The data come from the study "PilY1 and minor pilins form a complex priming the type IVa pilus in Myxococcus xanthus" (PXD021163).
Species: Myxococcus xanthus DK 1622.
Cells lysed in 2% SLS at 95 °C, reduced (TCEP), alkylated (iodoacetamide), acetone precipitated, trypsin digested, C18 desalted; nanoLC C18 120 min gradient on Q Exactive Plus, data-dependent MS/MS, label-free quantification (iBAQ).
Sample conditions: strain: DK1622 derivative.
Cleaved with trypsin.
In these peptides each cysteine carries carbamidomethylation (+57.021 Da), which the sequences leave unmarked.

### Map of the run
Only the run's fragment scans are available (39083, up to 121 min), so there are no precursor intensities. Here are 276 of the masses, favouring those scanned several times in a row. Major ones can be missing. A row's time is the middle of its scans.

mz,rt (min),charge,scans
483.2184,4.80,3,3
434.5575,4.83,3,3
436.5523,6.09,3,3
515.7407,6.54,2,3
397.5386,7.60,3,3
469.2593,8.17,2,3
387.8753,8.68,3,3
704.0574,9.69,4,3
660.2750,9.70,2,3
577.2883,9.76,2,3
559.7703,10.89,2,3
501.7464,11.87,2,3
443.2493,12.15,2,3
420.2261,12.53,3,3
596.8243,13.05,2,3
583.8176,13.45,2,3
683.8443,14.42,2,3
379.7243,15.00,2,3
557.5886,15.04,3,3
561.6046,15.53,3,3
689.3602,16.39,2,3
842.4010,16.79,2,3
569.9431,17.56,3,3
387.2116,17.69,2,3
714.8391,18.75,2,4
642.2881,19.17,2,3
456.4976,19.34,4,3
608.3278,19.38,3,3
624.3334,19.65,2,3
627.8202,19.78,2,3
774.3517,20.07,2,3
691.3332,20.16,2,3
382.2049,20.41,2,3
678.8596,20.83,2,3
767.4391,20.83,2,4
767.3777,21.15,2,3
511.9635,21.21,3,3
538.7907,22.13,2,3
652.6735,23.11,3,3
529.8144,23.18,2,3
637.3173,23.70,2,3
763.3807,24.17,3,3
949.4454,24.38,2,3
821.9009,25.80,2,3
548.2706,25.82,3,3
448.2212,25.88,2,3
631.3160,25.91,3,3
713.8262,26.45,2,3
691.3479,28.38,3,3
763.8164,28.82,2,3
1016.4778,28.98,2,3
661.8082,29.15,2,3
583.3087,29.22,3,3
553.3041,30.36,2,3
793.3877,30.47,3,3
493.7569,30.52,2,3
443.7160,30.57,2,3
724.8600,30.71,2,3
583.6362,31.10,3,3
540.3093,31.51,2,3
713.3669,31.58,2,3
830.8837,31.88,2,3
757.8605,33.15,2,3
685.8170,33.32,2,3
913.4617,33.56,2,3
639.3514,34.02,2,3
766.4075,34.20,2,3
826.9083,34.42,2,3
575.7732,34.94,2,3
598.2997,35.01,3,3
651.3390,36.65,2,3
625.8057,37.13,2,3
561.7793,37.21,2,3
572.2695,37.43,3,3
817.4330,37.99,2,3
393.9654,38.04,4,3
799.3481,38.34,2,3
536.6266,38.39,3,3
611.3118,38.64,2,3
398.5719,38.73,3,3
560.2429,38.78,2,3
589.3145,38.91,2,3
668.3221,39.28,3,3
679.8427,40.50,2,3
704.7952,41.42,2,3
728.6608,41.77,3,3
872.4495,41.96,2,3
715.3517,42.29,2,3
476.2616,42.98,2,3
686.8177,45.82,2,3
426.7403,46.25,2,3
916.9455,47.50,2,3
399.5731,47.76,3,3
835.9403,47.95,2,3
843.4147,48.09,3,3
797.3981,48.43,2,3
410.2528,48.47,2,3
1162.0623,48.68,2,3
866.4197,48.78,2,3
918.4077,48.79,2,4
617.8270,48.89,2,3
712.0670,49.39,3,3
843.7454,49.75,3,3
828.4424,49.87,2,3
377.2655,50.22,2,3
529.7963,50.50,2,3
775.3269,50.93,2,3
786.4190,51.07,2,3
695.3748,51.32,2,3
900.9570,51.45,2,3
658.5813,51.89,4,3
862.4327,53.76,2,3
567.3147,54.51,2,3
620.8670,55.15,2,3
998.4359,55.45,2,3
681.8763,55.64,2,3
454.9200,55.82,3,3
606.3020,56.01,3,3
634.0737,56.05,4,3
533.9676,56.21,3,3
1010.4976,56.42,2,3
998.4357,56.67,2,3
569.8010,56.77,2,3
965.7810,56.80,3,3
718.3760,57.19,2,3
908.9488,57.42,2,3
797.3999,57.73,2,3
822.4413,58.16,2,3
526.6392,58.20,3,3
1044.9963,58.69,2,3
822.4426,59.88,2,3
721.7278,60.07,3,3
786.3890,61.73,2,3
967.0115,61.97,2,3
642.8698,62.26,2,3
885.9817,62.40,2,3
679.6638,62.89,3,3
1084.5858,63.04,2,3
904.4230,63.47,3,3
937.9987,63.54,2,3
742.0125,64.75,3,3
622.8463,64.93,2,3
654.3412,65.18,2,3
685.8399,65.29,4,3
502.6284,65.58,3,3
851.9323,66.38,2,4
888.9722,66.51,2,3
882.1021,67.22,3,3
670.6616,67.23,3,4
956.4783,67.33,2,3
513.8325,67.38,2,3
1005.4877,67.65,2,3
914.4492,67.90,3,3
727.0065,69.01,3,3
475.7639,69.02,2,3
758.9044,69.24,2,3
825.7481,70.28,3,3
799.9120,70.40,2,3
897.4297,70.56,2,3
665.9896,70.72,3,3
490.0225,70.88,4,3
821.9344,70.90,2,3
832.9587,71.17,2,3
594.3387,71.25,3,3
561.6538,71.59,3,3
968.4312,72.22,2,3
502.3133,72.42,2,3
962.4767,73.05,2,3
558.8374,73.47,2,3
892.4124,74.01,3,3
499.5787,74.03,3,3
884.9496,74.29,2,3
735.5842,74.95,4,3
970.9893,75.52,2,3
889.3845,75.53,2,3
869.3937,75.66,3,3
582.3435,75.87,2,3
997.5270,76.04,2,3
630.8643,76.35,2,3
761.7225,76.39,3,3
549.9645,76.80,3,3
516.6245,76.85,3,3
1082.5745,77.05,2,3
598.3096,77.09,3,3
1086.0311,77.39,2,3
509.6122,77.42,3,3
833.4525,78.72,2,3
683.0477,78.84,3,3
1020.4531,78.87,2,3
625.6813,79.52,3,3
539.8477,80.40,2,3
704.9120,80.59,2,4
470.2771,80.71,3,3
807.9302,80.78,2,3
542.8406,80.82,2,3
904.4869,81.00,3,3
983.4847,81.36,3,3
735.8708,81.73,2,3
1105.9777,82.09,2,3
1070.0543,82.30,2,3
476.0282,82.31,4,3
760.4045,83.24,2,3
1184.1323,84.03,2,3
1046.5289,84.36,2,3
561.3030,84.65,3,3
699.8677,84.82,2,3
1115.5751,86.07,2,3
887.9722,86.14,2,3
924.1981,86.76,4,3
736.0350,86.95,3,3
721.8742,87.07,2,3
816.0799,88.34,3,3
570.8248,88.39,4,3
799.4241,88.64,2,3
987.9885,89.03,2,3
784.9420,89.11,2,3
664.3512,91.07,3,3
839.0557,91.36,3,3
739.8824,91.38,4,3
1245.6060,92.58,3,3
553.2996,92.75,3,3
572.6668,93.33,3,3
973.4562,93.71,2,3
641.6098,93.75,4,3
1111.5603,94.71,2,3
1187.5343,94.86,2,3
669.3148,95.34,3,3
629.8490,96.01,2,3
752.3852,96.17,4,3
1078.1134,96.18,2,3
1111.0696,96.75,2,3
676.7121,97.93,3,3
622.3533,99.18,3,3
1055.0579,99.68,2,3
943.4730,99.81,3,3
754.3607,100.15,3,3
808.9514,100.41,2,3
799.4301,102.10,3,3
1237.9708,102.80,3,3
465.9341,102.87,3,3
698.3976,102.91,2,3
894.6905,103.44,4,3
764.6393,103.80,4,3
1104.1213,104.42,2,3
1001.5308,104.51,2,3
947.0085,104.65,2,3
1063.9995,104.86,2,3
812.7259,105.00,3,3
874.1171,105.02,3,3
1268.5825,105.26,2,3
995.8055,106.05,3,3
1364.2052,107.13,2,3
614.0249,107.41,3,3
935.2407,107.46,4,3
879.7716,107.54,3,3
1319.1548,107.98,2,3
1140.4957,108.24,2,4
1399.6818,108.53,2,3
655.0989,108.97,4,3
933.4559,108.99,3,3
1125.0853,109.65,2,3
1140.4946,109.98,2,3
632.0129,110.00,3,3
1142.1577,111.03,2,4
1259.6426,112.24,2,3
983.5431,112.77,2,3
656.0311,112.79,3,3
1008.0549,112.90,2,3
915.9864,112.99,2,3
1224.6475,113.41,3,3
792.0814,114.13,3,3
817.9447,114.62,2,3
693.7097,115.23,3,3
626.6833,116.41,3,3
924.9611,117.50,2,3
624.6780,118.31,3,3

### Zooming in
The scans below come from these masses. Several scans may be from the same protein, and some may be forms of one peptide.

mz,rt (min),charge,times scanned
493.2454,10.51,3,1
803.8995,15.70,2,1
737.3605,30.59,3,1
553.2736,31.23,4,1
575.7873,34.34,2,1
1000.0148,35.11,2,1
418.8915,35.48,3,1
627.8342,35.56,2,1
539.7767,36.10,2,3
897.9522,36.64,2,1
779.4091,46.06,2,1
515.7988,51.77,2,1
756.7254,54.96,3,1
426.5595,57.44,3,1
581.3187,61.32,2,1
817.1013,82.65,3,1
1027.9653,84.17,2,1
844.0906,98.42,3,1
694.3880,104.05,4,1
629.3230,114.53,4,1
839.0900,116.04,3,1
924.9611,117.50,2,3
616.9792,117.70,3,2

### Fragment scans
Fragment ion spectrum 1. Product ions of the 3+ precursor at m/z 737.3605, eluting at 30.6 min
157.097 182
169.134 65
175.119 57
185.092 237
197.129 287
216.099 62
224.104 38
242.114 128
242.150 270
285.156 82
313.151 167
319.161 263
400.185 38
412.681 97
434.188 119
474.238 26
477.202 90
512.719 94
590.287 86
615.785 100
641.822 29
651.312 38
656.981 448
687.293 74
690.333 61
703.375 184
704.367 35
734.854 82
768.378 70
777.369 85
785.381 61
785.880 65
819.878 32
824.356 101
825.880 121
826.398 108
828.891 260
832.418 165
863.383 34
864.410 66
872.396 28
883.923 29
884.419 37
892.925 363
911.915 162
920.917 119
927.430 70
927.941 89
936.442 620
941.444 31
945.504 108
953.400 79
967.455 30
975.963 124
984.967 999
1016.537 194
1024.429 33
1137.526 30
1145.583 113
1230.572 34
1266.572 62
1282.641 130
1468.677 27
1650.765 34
Candidate: AAVPSGASTGEHEAIELRDGDK (99%)
Labelled peaks:
y(3) +GDK	319.161
y(4) +D	434.188
y(5) +R	590.287
y(6) +L	703.375
y(7) +E	832.418
y(8) +I	945.504
y(9) +A	1016.537
y(10) +E	1145.583
y(11) +H	1282.641
y(11)++	641.822
y(13)++ +GE	734.854
y(14)++ +T	785.381
y(15)++ +S	828.891
y(16)++ +A	864.410
y(17)++ +G	892.925
y(18)++ +S	936.442
y(19)++ +P	984.967
y(19)+++	656.981
b(3) +AAV	242.150
y(17)-H2O++	883.923
y(17)-NH3++	884.419
y(18)-H2O++	927.430
y(19)-H2O++	975.963
int. PS-CO	157.097
int. VP-CO	169.134
int. PS	185.092
int. VP	197.129
int. SGA	216.099
int. PSG-H2O	224.104
int. PSG	242.114
int. PSGA	313.151
int. PSGAS	400.185
y(14)++ 13C	785.880

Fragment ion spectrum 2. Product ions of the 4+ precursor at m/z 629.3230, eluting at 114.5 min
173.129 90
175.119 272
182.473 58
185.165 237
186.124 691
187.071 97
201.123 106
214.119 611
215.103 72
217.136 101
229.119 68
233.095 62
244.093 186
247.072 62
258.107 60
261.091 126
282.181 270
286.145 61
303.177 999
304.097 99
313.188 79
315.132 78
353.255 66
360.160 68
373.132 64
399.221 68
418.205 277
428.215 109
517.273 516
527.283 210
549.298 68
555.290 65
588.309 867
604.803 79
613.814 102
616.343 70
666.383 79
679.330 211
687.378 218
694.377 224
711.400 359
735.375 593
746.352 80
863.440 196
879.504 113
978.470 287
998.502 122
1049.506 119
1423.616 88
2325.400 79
Candidate: NVVDVLAPALVGMDAADQFAVDQR (99%)
Labelled peaks:
y(1) +R	175.119
y(2) +Q	303.177
y(3) +D	418.205
y(4) +V	517.273
y(5) +A	588.309
y(6) +F	735.375
y(7) +Q	863.440
y(8) +D	978.470
y(9) +A	1049.506
y(13)	1423.616
b(2) +NV	214.119
b(3) +V	313.188
b(4) +D	428.215
b(5) +V	527.283
b(7) +LA	711.400
b(9) +PA	879.504
y(5)-NH3++	286.145
b(7)-NH3	694.377
a(2)	186.124
int. DA	187.071
int. VD	215.103
int. DQ	244.093
int. DAA	258.107
int. LAP	282.181
int. GMD	304.097
int. ADQ	315.132
int. DVLA	399.221

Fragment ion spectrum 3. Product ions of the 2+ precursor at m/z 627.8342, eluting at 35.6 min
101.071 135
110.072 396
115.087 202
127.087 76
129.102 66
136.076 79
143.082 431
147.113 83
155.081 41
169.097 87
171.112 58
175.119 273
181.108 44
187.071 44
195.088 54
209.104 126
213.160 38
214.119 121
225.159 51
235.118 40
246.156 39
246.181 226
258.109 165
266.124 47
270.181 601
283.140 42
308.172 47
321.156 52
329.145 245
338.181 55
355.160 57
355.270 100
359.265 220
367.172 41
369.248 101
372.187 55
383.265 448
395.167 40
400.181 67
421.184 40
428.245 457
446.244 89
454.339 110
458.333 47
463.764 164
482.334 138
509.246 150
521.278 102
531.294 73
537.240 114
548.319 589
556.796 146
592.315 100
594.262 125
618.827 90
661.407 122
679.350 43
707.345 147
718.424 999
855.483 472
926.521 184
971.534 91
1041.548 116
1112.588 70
Candidate: AAADAHGLPLYR (99%)
Labelled peaks:
y(1) +R	175.119
y(2) +Y	338.181
y(4) +PL	548.319
y(5) +L	661.407
y(6) +G	718.424
y(7) +H	855.483
y(7)++	428.245
y(8) +A	926.521
y(8)++	463.764
y(9) +D	1041.548
y(9)++	521.278
y(10) +A	1112.588
y(10)++	556.796
y(11)++ +A	592.315
b(2) +AA	143.082
b(3) +A	214.119
b(4) +D	329.145
b(5) +A	400.181
b(6) +H	537.240
b(7) +G	594.262
b(8) +L	707.345
y(2)-NH3	321.156
y(4)-NH3	531.294
a(2)	115.087
a(5)	372.187
a(6)	509.246
a(8)	679.350
precursor-H2O++	618.827
int. GL	171.112
int. AH-CO	181.108
int. AD	187.071
int. HG	195.088
int. AH	209.104
int. AAD	258.109
int. AHG	266.124
int. HGL	308.172
int. ADAH	395.167
imm(H)	110.072
imm(Y)	136.076

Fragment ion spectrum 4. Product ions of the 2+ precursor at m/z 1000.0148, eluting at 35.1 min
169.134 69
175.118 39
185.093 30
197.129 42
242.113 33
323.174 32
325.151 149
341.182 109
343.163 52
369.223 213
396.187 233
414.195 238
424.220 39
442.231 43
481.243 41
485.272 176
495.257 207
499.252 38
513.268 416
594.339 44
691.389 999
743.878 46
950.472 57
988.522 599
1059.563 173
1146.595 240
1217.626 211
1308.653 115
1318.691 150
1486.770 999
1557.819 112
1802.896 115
Candidate: VPSGTAPATASAPAEPPGAPPR (99%)
Labelled peaks:
y(1) +R	175.118
y(3) +PP	369.223
y(6) +PGA	594.339
y(7) +P	691.389
y(10) +PAE	988.522
y(11) +A	1059.563
y(12) +S	1146.595
y(13) +A	1217.626
y(14) +T	1318.691
y(16) +PA	1486.770
y(16)++	743.878
y(17) +A	1557.819
y(20) +SGT	1802.896
y(21)++ +P	950.472
b(2) +VP	197.129
b(4) +SG	341.182
b(5) +T	442.231
b(6) +A	513.268
b(15)	1308.653
b(4)-H2O	323.174
b(5)-H2O	424.220
b(6)-H2O	495.257
a(2)	169.134
a(6)	485.272
int. PS	185.093
int. PSG	242.113
int. PSGT	343.163
int. PATASA	499.252

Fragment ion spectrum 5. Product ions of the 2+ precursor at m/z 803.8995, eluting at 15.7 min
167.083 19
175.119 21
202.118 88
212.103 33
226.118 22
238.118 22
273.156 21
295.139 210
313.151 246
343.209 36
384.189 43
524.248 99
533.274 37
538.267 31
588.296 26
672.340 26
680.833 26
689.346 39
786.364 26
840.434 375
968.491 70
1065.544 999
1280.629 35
Candidate: ASAPSQPGAPASGGGAPAR (90%)
Labelled peaks:
y(1) +R	175.119
y(3) +PA	343.209
y(8)	672.340
y(10) +PA	840.434
y(12) +GA	968.491
y(13) +P	1065.544
y(13)++	533.274
y(15) +SQ	1280.629
y(16)++ +P	689.346
y(14)-H2O++	588.296
y(16)-NH3++	680.833
b(3)-H2O	212.103
b(6)-H2O	524.248
a(3)	202.118
int. QP	226.118
int. PSQ-H2O	295.139
int. PSQ	313.151
int. APSQ	384.189

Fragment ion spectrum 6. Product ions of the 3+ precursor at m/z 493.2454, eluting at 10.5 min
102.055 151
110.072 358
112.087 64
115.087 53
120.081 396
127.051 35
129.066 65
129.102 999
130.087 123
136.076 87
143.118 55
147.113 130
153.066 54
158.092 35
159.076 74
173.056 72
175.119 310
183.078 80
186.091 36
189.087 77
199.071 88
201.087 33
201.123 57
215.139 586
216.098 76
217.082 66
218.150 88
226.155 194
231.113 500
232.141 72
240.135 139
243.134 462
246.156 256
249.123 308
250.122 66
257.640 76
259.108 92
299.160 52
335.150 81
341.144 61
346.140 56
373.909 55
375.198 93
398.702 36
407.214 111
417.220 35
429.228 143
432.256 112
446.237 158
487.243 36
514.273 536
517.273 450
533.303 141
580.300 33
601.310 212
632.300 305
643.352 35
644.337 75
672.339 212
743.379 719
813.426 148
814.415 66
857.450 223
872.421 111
Candidate: EFSEKPKN[Deamidated]AAEAR (99%)
Labelled peaks:
y(1) +R	175.119
y(2) +A	246.156
y(3) +E	375.198
y(4) +A	446.237
y(5) +A	517.273
y(6) +N[Deamidated]	632.300
y(8) +PK	857.450
y(8)++	429.228
y(11)++ +SEK	601.310
y(1)-NH3	158.092
b(2)-H2O	259.108
b(3)-H2O	346.140
a(1)	102.055
a(2)	249.123
precursor-H2O+++	487.243
imm(R-NH3)	112.087
imm(F)	120.081

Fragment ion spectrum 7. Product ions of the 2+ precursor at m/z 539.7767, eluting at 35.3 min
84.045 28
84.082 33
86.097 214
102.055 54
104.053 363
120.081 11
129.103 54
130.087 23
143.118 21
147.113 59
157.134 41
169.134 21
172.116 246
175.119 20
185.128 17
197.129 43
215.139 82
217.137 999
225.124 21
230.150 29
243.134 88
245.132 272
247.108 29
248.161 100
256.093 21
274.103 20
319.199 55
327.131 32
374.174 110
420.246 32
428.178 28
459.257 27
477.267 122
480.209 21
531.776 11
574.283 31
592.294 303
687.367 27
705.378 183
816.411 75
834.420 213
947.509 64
Candidate: MLELDGTATK (99%)
Labelled peaks:
y(1) +K	147.113
y(2) +T	248.161
y(3) +A	319.199
y(4) +T	420.246
y(5) +G	477.267
y(6) +D	592.294
y(7) +L	705.378
y(8) +E	834.420
y(9) +L	947.509
b(2) +ML	245.132
b(3) +E	374.174
y(1)-H2O	129.103
y(1)-NH3	130.087
y(2)-H2O	230.150
y(5)-H2O	459.257
y(6)-H2O	574.283
y(7)-H2O	687.367
y(8)-H2O	816.411
a(2)	217.137
int. LE-CO	215.139
int. LE-H2O	225.124
int. LE	243.134
int. DGT-H2O	256.093
int. DGT	274.103
imm(E-H2O)	84.045
imm(K-NH3)	84.082
imm(L/I)	86.097
imm(E)	102.055
imm(M)	104.053

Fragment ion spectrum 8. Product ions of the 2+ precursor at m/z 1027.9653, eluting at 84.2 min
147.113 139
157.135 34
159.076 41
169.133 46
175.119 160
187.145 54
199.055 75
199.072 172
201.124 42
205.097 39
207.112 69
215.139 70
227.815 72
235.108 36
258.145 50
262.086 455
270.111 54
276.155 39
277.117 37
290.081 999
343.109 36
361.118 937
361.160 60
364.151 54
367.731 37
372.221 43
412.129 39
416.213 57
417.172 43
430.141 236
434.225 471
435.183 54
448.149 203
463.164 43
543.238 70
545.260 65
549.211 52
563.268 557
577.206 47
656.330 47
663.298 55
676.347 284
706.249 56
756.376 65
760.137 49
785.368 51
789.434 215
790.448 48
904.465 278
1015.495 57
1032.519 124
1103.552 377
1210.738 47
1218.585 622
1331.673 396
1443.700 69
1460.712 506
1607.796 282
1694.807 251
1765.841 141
Candidate: CEASFELDAQDLIEGTEK (99%)
Labelled peaks:
y(1) +K	147.113
y(2) +E	276.155
y(4) +GT	434.225
y(5) +E	563.268
y(6) +I	676.347
y(7) +L	789.434
y(8) +D	904.465
y(9) +Q	1032.519
y(10) +A	1103.552
y(11) +D	1218.585
y(12) +L	1331.673
y(13) +E	1460.712
y(14) +F	1607.796
y(15) +S	1694.807
y(16) +A	1765.841
b(2) +CE	290.081
b(3) +A	361.118
b(4) +S	448.149
y(2)-H2O	258.145
y(4)-H2O	416.213
y(5)-H2O	545.260
y(9)-NH3	1015.495
y(13)-NH3	1443.700
b(3)-H2O	343.109
b(4)-H2O	430.141
b(5)-H2O	577.206
b(6)-H2O	706.249
a(2)	262.086
int. AS	159.076
int. SF-CO	207.112
int. SF	235.108
int. FE	277.117
int. SFE	364.151

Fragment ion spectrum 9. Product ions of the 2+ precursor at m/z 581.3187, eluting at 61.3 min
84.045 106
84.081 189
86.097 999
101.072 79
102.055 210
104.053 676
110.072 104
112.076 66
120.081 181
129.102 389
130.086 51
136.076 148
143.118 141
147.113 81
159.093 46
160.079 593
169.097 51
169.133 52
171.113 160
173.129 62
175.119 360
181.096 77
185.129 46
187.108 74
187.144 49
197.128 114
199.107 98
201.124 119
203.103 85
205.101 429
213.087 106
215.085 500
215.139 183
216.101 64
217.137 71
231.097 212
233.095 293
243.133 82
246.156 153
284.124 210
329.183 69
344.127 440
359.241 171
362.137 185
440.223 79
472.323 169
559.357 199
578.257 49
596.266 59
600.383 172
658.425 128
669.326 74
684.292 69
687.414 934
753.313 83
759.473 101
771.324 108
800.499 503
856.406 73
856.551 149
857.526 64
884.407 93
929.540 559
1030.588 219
Candidate: MTEISQILAR (99%)
Labelled peaks:
y(1) +R	175.119
y(2) +A	246.156
y(3) +L	359.241
y(4) +I	472.323
y(5) +Q	600.383
y(6) +S	687.414
y(7) +I	800.499
y(8) +E	929.540
y(9) +T	1030.588
b(2) +MT	233.095
b(3) +E	362.137
b(2)-H2O	215.085
b(3)-H2O	344.127
a(2)	205.101
int. IS-CO	173.129
int. LA	185.129
int. IS	201.124
int. TE-CO	203.103
int. TE-H2O	213.087
int. EI-CO	215.139
int. TE	231.097
int. EI	243.133
int. ISQ	329.183
imm(E-H2O)	84.045
imm(L/I)	86.097
imm(Q)	101.072
imm(E)	102.055
imm(M)	104.053

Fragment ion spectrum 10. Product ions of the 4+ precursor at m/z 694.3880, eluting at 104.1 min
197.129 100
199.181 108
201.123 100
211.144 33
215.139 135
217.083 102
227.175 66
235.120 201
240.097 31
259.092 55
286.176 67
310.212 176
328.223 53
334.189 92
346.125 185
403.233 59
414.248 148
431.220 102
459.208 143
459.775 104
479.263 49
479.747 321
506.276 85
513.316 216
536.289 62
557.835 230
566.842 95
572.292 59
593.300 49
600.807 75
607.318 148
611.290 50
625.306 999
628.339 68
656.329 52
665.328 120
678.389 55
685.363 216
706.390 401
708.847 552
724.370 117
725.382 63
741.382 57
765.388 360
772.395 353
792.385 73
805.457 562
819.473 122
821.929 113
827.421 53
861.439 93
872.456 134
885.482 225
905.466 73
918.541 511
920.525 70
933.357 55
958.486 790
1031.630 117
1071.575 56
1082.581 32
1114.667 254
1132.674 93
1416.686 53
Candidate: VLHEQVVLLTILSEELPHVPHSER (99%)
Labelled peaks:
y(5)	625.306
y(6) +V	724.370
y(7) +H	861.439
y(7)++	431.220
y(8) +P	958.486
y(8)++	479.747
y(9) +L	1071.575
y(9)++	536.289
y(10)++ +E	600.807
y(11)++ +E	665.328
y(12) +S	1416.686
y(12)++	708.847
y(13)++ +L	765.388
y(14)++ +I	821.929
y(15)++ +T	872.456
b(4)	479.263
b(5) +Q	607.318
b(6) +V	706.390
b(7) +V	805.457
b(7)++	403.233
b(8) +L	918.541
b(8)++	459.775
b(9) +L	1031.630
b(10) +T	1132.674
b(10)++	566.842
y(11)-H2O++	656.329
b(10)-H2O	1114.667
b(10)-H2O++	557.835
a(6)	678.389
int. VP	197.129
int. LL-CO	199.181
int. LS	201.123
int. LP	211.144
int. LT	215.139
int. SE	217.083
int. LL	227.175
int. PH	235.120
int. EE	259.092
int. LLT-H2O	310.212
int. LLT	328.223
int. PHV	334.189
int. SEE	346.125
int. LSEE	459.208
Apparently also in the isolation window: SVVEGAGAVGLAALLSGDVPAAR, charge 3, m/z 694.05; its peaks: b(3) 286.176, y(4) 414.248, y(5) 513.316, y(6) 628.339, y(7) 685.363, y(8) 772.395, b(10) 827.421, y(9) 885.482, b(13) 1082.581

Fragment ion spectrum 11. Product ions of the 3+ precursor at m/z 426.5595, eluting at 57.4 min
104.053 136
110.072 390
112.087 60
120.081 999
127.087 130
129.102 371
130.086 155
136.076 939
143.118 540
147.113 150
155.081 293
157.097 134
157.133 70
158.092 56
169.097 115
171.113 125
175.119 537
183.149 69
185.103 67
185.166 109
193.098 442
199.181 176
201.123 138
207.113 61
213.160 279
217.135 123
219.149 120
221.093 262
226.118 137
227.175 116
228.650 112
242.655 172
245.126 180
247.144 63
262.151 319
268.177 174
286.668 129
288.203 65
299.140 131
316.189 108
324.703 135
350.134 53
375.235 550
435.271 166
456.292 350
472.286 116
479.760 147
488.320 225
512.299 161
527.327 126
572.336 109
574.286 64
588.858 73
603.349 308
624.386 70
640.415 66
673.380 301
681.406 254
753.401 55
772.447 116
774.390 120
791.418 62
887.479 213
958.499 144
Candidate: VGYADVTHFIR (99%)
Labelled peaks:
y(1) +R	175.119
y(2) +I	288.203
y(3) +F	435.271
y(4) +H	572.336
y(4)++	286.668
y(5) +T	673.380
y(6) +V	772.447
y(7) +D	887.479
y(8)++ +A	479.760
b(2) +VG	157.097
y(1)-NH3	158.092
a(2)	129.102
int. YAD	350.134
imm(H)	110.072
imm(R-NH3)	112.087
imm(F)	120.081
imm(Y)	136.076
Apparently also in the isolation window: KRPFFDLLSR, charge 3, m/z 426.92; its peaks: y(2) 262.151, y(3) 375.235, y(4) 488.320, y(5) 603.349, b(6) 791.418

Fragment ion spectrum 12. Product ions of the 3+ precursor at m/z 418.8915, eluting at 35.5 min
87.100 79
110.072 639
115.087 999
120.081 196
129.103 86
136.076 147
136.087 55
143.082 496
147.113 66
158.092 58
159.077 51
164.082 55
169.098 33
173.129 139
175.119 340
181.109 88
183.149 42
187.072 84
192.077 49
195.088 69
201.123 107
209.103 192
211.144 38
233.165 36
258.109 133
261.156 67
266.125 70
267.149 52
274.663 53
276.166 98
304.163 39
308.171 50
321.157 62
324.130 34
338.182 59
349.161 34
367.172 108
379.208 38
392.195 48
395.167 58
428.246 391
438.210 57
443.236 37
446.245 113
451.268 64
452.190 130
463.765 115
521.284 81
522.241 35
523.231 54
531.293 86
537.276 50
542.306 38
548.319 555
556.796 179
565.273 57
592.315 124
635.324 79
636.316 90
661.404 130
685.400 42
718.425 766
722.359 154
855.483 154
The same neutral mass as scan 3, in a different charge state and at about the same time. Shared peaks include that scan's y(4), y(5), y(6), y(7), y(7)++, y(8)++, y(10)++ and y(11)++.
Candidate: AAADAHGLPLYR (99%)
Labelled peaks:
y(1) +R	175.119
y(2) +Y	338.182
y(3) +L	451.268
y(4) +P	548.319
y(4)++	274.663
y(5) +L	661.404
y(6) +G	718.425
y(7) +H	855.483
y(7)++	428.246
y(8)++ +A	463.765
y(10)++ +AD	556.796
y(11)++ +A	592.315
b(2) +AA	143.082
y(1)-NH3	158.092
y(2)-NH3	321.157
y(4)-NH3	531.293
a(2)	115.087
int. AD-CO	159.077
int. AH-CO	181.109
int. LP-CO	183.149
int. AD	187.072
int. HG	195.088
int. AH	209.103
int. LP	211.144
int. AAD	258.109
int. AHG	266.125
int. HGL	308.171
int. DAH	324.130
int. AHGL	379.208
int. ADAH	395.167
imm(H)	110.072
imm(Y)	136.076

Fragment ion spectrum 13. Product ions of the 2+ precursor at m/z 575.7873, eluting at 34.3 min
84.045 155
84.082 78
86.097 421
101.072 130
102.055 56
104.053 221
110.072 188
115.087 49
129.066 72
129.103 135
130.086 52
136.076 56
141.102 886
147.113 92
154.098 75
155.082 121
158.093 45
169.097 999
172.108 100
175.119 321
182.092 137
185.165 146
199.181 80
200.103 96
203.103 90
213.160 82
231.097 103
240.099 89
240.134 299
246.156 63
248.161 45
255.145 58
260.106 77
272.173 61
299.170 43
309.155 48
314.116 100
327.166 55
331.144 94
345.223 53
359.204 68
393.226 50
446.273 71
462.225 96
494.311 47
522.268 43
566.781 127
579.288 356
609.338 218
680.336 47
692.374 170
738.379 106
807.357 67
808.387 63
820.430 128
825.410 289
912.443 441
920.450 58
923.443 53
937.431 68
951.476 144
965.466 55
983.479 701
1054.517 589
Candidate: QAMQLGYSPR (99%)
Labelled peaks:
y(1) +R	175.119
y(2) +P	272.173
y(3) +S	359.204
y(4) +Y	522.268
y(5) +G	579.288
y(6) +L	692.374
y(7) +Q	820.430
y(8) +M	951.476
b(2) +QA	200.103
b(3) +M	331.144
y(1)-NH3	158.093
y(2)-NH3	255.145
b(2)-H2O	182.092
b(3)-NH3	314.116
a(1)	101.072
a(2)	172.108
precursor-H2O++	566.781
int. QLG	299.170
imm(Q-NH3)	84.045
imm(L/I)	86.097
imm(M)	104.053
imm(Y)	136.076

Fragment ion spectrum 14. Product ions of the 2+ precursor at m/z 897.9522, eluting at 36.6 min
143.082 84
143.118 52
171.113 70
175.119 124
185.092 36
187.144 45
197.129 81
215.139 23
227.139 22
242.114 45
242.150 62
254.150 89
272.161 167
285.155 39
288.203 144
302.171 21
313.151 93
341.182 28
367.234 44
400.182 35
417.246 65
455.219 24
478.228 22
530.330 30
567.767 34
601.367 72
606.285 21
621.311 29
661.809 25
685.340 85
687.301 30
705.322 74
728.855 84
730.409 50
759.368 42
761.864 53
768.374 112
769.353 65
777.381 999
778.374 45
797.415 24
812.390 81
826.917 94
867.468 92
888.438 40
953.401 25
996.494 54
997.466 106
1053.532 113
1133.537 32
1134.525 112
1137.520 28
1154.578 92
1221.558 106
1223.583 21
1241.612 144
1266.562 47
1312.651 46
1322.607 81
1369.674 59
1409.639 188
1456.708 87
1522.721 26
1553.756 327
Relative to scan 1, the neutral mass is about 415.17 Da lighter. Recurring here: scan 1's b(3). Shifted by that mass: that scan's y(5) to 175.119 (y(1) here), y(6) to 288.203 (y(2) here), y(7) to 417.246 (y(3) here), y(8) to 530.330 (y(4) here), y(9) to 601.367 (y(5) here).
Candidate: AAVPSGASTGEHEAIELR (99%)
Labelled peaks:
y(1) +R	175.119
y(2) +L	288.203
y(3) +E	417.246
y(4) +I	530.330
y(5) +A	601.367
y(6) +E	730.409
y(7) +H	867.468
y(9) +GE	1053.532
y(10) +T	1154.578
y(11) +S	1241.612
y(11)++	621.311
y(12) +A	1312.651
y(13) +G	1369.674
y(13)++	685.340
y(14) +S	1456.708
y(14)++	728.855
y(15) +P	1553.756
y(15)++	777.381
y(16)++ +V	826.917
b(2) +AA	143.082
b(3) +V	242.150
y(15)-H2O++	768.374
int. AV-CO	143.118
int. AV	171.113
int. PS	185.092
int. VP	197.129
int. PSG	242.114
int. PSGA	313.151
int. VPSG	341.182
int. PSGAS	400.182

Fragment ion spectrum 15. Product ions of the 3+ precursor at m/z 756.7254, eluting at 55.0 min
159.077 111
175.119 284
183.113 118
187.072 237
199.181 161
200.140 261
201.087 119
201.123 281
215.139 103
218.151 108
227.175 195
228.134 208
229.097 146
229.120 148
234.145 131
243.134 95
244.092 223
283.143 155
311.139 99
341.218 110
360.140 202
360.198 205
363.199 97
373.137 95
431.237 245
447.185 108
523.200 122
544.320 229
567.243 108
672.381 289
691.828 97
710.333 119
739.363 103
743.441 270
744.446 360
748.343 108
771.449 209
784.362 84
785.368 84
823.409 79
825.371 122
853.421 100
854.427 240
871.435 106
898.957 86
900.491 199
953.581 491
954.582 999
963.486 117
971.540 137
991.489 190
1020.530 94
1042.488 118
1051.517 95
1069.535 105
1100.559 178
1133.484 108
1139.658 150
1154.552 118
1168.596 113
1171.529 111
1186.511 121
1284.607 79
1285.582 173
Candidate: EVLDSRGNPTVEAEVQLAGGAR (99%)
Labelled peaks:
y(1) +R	175.119
y(4) +GGA	360.198
y(5) +A	431.237
y(6) +L	544.320
y(7) +Q	672.381
y(8) +V	771.449
y(9) +E	900.491
y(10) +A	971.540
y(11) +E	1100.559
y(20)++	1020.530
b(2) +EV	229.120
b(8)	871.435
b(10) +PT	1069.535
b(11) +V	1168.596
b(7)-H2O	739.363
b(8)-H2O	853.421
b(10)-H2O	1051.517
b(16)-NH3++	854.427
a(2)	201.123
int. VQL	341.218

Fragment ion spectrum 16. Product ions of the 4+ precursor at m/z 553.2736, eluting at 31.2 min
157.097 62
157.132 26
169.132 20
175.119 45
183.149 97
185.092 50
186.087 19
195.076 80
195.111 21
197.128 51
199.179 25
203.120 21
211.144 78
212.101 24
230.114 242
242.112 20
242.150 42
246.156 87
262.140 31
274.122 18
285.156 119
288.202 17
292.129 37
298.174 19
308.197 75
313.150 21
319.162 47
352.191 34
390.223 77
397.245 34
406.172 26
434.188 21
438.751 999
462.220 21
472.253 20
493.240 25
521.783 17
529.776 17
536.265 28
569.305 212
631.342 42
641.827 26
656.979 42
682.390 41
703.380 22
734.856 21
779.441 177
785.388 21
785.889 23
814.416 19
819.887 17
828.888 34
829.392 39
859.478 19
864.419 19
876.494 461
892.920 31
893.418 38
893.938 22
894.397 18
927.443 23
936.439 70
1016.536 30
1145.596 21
Same neutral mass as scan 1, in a different charge state. Recurring here: scan 1's y(11)++, y(13)++, y(14)++, y(15)++, y(16)++, y(17)++, y(18)++ and y(19)+++.
Candidate: AAVPSGASTGEHEAIELRDGDK (90%)
Labelled peaks:
y(2) +DK	262.140
y(3) +G	319.162
y(4) +D	434.188
y(6) +LR	703.380
y(6)++	352.191
y(9) +AIE	1016.536
y(10) +E	1145.596
y(11)++ +H	641.827
y(13)++ +GE	734.856
y(14)++ +T	785.388
y(15)++ +S	828.888
y(16)++ +A	864.419
y(17)++ +G	892.920
y(18)++ +S	936.439
y(19)+++ +P	656.979
b(3) +AAV	242.150
y(7)-H2O	814.416
y(15)-H2O++	819.887
y(18)-H2O++	927.443
y(14)++ 13C	785.889
y(15)++ 13C	829.392
y(17)++ 13C	893.418
Apparently also in the isolation window: TQPPLPPEAR, charge 2, m/z 553.30; its peaks: y(1) 175.119, b(2) 230.114, y(2) 246.156, y(4) 472.253, y(5) 569.305, y(6) 682.390, y(7) 779.441, y(8) 876.494

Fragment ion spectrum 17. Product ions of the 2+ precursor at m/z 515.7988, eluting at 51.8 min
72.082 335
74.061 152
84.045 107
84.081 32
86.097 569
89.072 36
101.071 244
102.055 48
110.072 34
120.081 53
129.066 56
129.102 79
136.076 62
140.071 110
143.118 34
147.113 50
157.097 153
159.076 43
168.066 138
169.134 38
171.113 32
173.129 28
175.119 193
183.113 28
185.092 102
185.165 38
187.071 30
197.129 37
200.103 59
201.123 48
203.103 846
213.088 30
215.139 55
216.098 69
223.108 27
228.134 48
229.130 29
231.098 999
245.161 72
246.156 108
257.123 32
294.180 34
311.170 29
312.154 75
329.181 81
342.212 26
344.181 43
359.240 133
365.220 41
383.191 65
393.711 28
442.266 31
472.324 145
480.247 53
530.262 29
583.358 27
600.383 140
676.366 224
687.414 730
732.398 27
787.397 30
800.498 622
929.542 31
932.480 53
Relative to scan 9, the neutral mass is about 131.04 Da lighter. The peaks in common include that scan's y(1), y(2), y(3), y(4), y(5), y(6), y(7) and y(8). Shifted by that mass: scan 9's b(3) to 231.098 (b(2) here).
Candidate: TEISQILAR (99%)
Labelled peaks:
y(1) +R	175.119
y(2) +A	246.156
y(3) +L	359.240
y(4) +I	472.324
y(5) +Q	600.383
y(6) +S	687.414
y(7) +I	800.498
y(8) +E	929.542
b(2) +TE	231.098
b(3) +I	344.181
y(2)-NH3	229.130
y(3)-NH3	342.212
y(5)-NH3	583.358
b(2)-H2O	213.088
a(1)	74.061
a(2)	203.103
int. IS-CO	173.129
int. IS-H2O	183.113
int. IS	201.123
int. SQ	216.098
int. ISQ-H2O	311.170
int. ISQ	329.181
int. ISQI	442.266
imm(E-H2O)	84.045
imm(L/I)	86.097
imm(Q)	101.071
imm(E)	102.055

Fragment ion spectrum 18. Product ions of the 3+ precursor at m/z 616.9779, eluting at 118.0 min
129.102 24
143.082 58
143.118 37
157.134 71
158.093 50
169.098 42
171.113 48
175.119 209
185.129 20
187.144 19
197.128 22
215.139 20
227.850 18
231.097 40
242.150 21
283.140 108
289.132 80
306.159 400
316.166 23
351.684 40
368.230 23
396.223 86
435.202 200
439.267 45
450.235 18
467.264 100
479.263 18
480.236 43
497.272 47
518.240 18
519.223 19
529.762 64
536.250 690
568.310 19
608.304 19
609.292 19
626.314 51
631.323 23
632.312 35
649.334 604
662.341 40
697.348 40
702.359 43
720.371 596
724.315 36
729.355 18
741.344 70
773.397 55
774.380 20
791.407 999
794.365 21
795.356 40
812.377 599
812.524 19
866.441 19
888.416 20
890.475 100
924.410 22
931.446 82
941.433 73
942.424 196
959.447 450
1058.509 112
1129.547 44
Candidate: APANLTEDFVAALTEMR (99%)
Labelled peaks:
y(1) +R	175.119
y(2) +M	306.159
y(3) +E	435.202
y(4) +T	536.250
y(5) +L	649.334
y(6) +A	720.371
y(7) +A	791.407
y(8) +V	890.475
b(2) +AP	169.098
b(5) +ANL	467.264
b(6) +T	568.310
b(7) +E	697.348
b(8) +D	812.377
b(9) +F	959.447
b(10) +V	1058.509
b(11) +A	1129.547
y(1)-NH3	158.093
y(2)-NH3	289.132
y(4)-H2O	518.240
y(4)-NH3	519.223
y(5)-H2O	631.323
y(5)-NH3	632.312
y(5)-H2O++	316.166
y(6)-H2O	702.359
y(6)-H2O++	351.684
y(7)-H2O	773.397
y(7)-NH3	774.380
b(5)-NH3	450.235
b(8)-H2O	794.365
b(8)-NH3	795.356
b(9)-H2O	941.433
b(9)-NH3	942.424
a(5)	439.267
a(9)	931.446
int. AA	143.082
int. VA-CO	143.118
int. AL-CO	157.134
int. VA	171.113
int. AL	185.129
int. LT-CO	187.144
int. LT-H2O	197.128
int. LT	215.139
int. TE	231.097
int. VAA	242.150
int. PAN	283.140
int. PANL	396.223
int. PANLT	497.272
int. PANLTE	626.314

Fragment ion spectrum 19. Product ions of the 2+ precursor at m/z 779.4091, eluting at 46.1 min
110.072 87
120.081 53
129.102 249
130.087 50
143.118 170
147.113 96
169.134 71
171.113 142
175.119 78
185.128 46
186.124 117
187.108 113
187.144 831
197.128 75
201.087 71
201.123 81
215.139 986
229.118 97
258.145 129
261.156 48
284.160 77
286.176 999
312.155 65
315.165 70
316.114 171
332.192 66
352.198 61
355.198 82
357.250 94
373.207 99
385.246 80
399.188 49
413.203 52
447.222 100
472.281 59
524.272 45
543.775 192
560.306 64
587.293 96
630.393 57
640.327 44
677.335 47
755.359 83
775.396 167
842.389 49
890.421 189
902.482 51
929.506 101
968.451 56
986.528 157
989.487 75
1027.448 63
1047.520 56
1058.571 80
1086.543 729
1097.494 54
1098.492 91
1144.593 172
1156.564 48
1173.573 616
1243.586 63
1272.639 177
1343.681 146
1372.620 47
Candidate: TLAVSPVDSQLDANK (99%)
Labelled peaks:
y(1) +K	147.113
y(2) +N	261.156
y(3) +A	332.192
y(4) +D	447.222
y(5) +L	560.306
y(7) +SQ	775.396
y(8) +D	890.421
y(9) +V	989.487
y(10) +P	1086.543
y(10)++	543.775
y(11) +S	1173.573
y(11)++	587.293
y(12) +V	1272.639
y(13) +A	1343.681
b(2) +TL	215.139
b(3) +A	286.176
b(4) +V	385.246
b(5) +S	472.281
y(1)-H2O	129.102
y(1)-NH3	130.087
y(3)-NH3	315.165
b(2)-H2O	197.128
a(2)	187.144
a(4)	357.250
int. AV-CO	143.118
int. AV	171.113
int. LA	185.128
int. VS	187.108
int. LD-CO	201.123
int. LD	229.118
int. AVS	258.145
int. VSP	284.160
int. PVD	312.155
int. AVSP	355.198
int. SPVD	399.188
int. PVDSQL	640.327

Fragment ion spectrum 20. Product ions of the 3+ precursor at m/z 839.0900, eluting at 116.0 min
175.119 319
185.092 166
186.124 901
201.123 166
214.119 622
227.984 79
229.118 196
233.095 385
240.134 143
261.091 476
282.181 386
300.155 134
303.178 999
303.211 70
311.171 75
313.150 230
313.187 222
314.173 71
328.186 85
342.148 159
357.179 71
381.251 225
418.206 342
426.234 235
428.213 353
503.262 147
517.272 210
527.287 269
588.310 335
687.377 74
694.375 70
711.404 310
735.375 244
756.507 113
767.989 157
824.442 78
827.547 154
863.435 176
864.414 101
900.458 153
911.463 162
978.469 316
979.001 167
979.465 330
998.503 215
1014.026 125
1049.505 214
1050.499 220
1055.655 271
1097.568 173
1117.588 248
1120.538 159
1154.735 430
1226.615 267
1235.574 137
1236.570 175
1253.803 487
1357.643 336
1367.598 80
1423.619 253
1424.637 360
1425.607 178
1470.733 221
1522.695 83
Candidate: NVVDVLAPALVGMDAADQFAVDQR selected as M+1 (85%); or anything else (15%)
Labelled peaks:
y(1) +R	175.119
y(2) +Q	303.178
y(3) +D	418.206
y(4) +V	517.272
y(5) +A	588.310
y(6) +F	735.375
y(7) +Q	863.435
y(8) +D	978.469
y(9) +A	1049.505
y(10) +A	1120.538
y(11) +D	1235.574
y(13) +GM	1423.619
y(14) +V	1522.695
b(2) +NV	214.119
b(3) +V	313.187
b(4) +D	428.213
b(5) +V	527.287
b(7) +LA	711.404
b(7)-NH3	694.375
a(2)	186.124
int. APA	240.134
int. LAP	282.181
int. VVD	314.173
int. DVL	328.186
int. VLAP	381.251
y(8) 13C	979.465
y(11) 13C	1236.570

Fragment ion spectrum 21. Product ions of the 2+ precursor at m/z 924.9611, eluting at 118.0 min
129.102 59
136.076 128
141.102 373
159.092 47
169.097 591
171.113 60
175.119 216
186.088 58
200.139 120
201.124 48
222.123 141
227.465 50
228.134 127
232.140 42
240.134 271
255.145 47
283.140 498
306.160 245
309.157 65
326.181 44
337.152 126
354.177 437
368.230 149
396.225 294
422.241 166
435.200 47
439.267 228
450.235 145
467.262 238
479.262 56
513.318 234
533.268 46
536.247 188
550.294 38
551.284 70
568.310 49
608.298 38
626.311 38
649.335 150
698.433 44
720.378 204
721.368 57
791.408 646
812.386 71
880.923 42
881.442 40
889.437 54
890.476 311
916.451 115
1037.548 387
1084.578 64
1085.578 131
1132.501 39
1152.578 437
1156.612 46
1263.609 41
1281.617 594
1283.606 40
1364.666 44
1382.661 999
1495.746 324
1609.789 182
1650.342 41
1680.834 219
The same neutral mass as scan 18, in a different charge state and at about the same time. The peaks in common include scan 18's y(1), y(2), y(3), y(4), y(5), y(6), y(7) and y(8).
Candidate: APANLTEDFVAALTEMR (99%)
Labelled peaks:
y(1) +R	175.119
y(2) +M	306.160
y(3) +E	435.200
y(4) +T	536.247
y(5) +L	649.335
y(6) +A	720.378
y(7) +A	791.408
y(8) +V	890.476
y(9) +F	1037.548
y(10) +D	1152.578
y(11) +E	1281.617
y(12) +T	1382.661
y(13) +L	1495.746
y(14) +N	1609.789
y(15) +A	1680.834
y(16)++ +P	889.437
b(2) +AP	169.097
b(3) +A	240.134
b(4) +N	354.177
b(5) +L	467.262
b(6) +T	568.310
b(8) +ED	812.386
y(11)-H2O	1263.609
y(16)-NH3++	880.923
b(3)-H2O	222.123
b(4)-NH3	337.152
b(5)-NH3	450.235
b(6)-H2O	550.294
b(6)-NH3	551.284
a(2)	141.102
a(4)	326.181
a(5)	439.267
precursor-NH3++	916.451
int. VA	171.113
int. AN	186.088
int. NL-CO	200.139
int. NL	228.134
int. PAN	283.140
int. PANL	396.225
int. PANLTE	626.311

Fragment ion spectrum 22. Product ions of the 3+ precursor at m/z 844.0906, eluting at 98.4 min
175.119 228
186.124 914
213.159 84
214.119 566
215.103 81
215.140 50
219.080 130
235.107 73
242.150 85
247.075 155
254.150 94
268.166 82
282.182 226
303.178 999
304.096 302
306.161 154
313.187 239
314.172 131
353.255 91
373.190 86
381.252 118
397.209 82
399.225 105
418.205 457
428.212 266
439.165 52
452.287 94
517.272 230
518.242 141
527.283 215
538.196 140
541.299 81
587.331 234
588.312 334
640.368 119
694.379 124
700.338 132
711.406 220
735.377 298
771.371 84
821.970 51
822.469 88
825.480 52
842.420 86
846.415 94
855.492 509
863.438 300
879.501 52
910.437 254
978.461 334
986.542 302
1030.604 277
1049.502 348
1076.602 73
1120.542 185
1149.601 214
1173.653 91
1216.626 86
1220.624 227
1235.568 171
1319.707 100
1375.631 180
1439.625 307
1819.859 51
Against scan 2, the neutral mass is about 15.99 Da heavier. Shared peaks include that scan's y(2), y(3), y(4), y(5), y(6), y(7), y(8) and y(9). Shifted by that mass: scan 2's y(13) to 1439.625.
Candidate: NVVDVLAPALVGM[Oxidation]DAADQFAVDQR (98%)
Labelled peaks:
y(1) +R	175.119
y(2) +Q	303.178
y(3) +D	418.205
y(4) +V	517.272
y(5) +A	588.312
y(6) +F	735.377
y(7) +Q	863.438
y(8) +D	978.461
y(9) +A	1049.502
y(10) +A	1120.542
y(11) +D	1235.568
y(13) +GM[Oxidation]	1439.625
y(17)	1819.859
y(17)++	910.437
b(2) +NV	214.119
b(3) +V	313.187
b(4) +D	428.212
b(5) +V	527.283
b(6) +L	640.368
b(7) +A	711.406
b(9) +PA	879.501
y(7)-NH3	846.415
y(13)-CH4SO	1375.631
b(7)-NH3	694.379
a(2)	186.124
int. VL	213.159
int. VD	215.103
int. LAP	282.182
int. VVD	314.172
int. VLAP	381.252
int. DVLA	399.225
Apparently also in the isolation window: DMGYAYMPIADALAGK, charge 2, m/z 843.90; its peaks: b(2) 247.075, b(3) 304.096, b(5) 538.196, y(9) 855.492, y(11) 1149.601

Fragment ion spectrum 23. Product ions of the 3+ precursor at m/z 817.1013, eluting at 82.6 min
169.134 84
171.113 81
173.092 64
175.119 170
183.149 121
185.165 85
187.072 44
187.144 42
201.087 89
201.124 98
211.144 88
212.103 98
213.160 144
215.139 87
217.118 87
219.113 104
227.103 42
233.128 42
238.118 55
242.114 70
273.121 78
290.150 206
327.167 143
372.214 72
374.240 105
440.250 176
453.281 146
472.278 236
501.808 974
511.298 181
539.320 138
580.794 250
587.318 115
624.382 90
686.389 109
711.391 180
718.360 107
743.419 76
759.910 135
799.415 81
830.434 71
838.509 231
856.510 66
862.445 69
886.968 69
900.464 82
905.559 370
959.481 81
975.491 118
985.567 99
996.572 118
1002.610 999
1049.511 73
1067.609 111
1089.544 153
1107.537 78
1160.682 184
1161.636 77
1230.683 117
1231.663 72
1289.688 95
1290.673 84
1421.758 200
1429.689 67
Candidate: VPGTAIFMTGNAEGTPPALLHNLK (90%)
Labelled peaks:
y(3) +NLK	374.240
y(4) +H	511.298
y(5) +L	624.382
y(8) +PAL	905.559
y(8)++	453.281
y(9) +P	1002.610
y(9)++	501.808
y(11) +GT	1160.682
b(6)	539.320
b(7) +F	686.389
b(10) +MTG	975.491
b(11) +N	1089.544
b(8)-H2O	799.415
b(9)-H2O	900.464
b(15)-H2O	1429.689
a(2)	169.134
int. TA	173.092
int. EG	187.072
int. AE	201.087
int. TGN	273.121
int. PGTA	327.167
int. PGTAI	440.250
int. PGTAIF	587.318
Apparently also in the isolation window: FAALYASAPGVLPLDK, charge 2, m/z 816.95; its peaks: b(2) 219.113, b(3) 290.150, y(4) 472.278, y(8) 838.509, y(10) 996.572, y(11) 1067.609, b(12) 1161.636

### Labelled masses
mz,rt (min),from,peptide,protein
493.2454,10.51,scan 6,EFSEKPKN[Deamidated]AAEAR,Choloylglycine hydrolase family protein (Q1D1B9)
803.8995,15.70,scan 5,ASAPSQPGAPASGGGAPAR,Uncharacterized protein (Q1DCL3)
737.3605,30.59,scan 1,AAVPSGASTGEHEAIELRDGDK,eno
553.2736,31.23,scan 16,AAVPSGASTGEHEAIELRDGDK,eno
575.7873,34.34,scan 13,QAMQLGYSPR,kup
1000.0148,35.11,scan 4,VPSGTAPATASAPAEPPGAPPR,Uncharacterized protein (Q1DCL3)
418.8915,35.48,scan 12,AAADAHGLPLYR,eno
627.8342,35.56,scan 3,AAADAHGLPLYR,eno
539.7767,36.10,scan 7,MLELDGTATK,eno
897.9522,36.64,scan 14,AAVPSGASTGEHEAIELR,eno
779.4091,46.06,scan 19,TLAVSPVDSQLDANK,Choloylglycine hydrolase family protein (Q1D1B9)
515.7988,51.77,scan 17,TEISQILAR,eno
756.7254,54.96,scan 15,EVLDSRGNPTVEAEVQLAGGAR,eno
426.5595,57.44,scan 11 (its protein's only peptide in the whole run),VGYADVTHFIR,"Transcriptional regulator, AraC family (Q1DF58) (rests on one peptide)"
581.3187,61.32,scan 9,MTEISQILAR,eno
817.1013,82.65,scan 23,VPGTAIFMTGNAEGTPPALLHNLK,kup
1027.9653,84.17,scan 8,CEASFELDAQDLIEGTEK,Uncharacterized protein (Q1D6L2)
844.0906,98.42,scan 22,NVVDVLAPALVGM[Oxidation]DAADQFAVDQR,eno
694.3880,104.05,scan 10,VLHEQVVLLTILSEELPHVPHSER,kup
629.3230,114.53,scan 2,NVVDVLAPALVGMDAADQFAVDQR,eno
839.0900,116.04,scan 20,NVVDVLAPALVGMDAADQFAVDQR selected as M+1,eno
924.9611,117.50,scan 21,APANLTEDFVAALTEMR,Uncharacterized protein (Q1D6L2)
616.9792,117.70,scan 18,APANLTEDFVAALTEMR,Uncharacterized protein (Q1D6L2)

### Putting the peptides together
- Scans 1, 2, 3, 7, 9, 12, 14, 15, 16, 17, 20 and 22: 8 peptides of Enolase (eno, Q1D401). These scans cover residues 1-32, 35-56, 70-103 and 121-132 of its 432 residues.
- Scans 4 and 5: 2 peptides of Uncharacterized protein (MXAN_1353, Q1DCL3). These scans cover residues 124-164 of its 444 residues.
- Scans 6 and 19: 2 peptides of Choloylglycine hydrolase family protein (MXAN_5407, Q1D1B9). These scans cover residues 254-266 and 338-352 of its 356 residues.
- Scans 8, 18 and 21: 2 peptides of Uncharacterized protein (MXAN_3517, Q1D6L2). These scans cover residues 18-35 and 45-61 of its 127 residues.
- Scans 10, 13 and 23: 3 peptides of Probable potassium transport system protein Kup (kup, Q1DFF8). These scans cover residues 345-354, 504-527 and 531-554 of its 653 residues.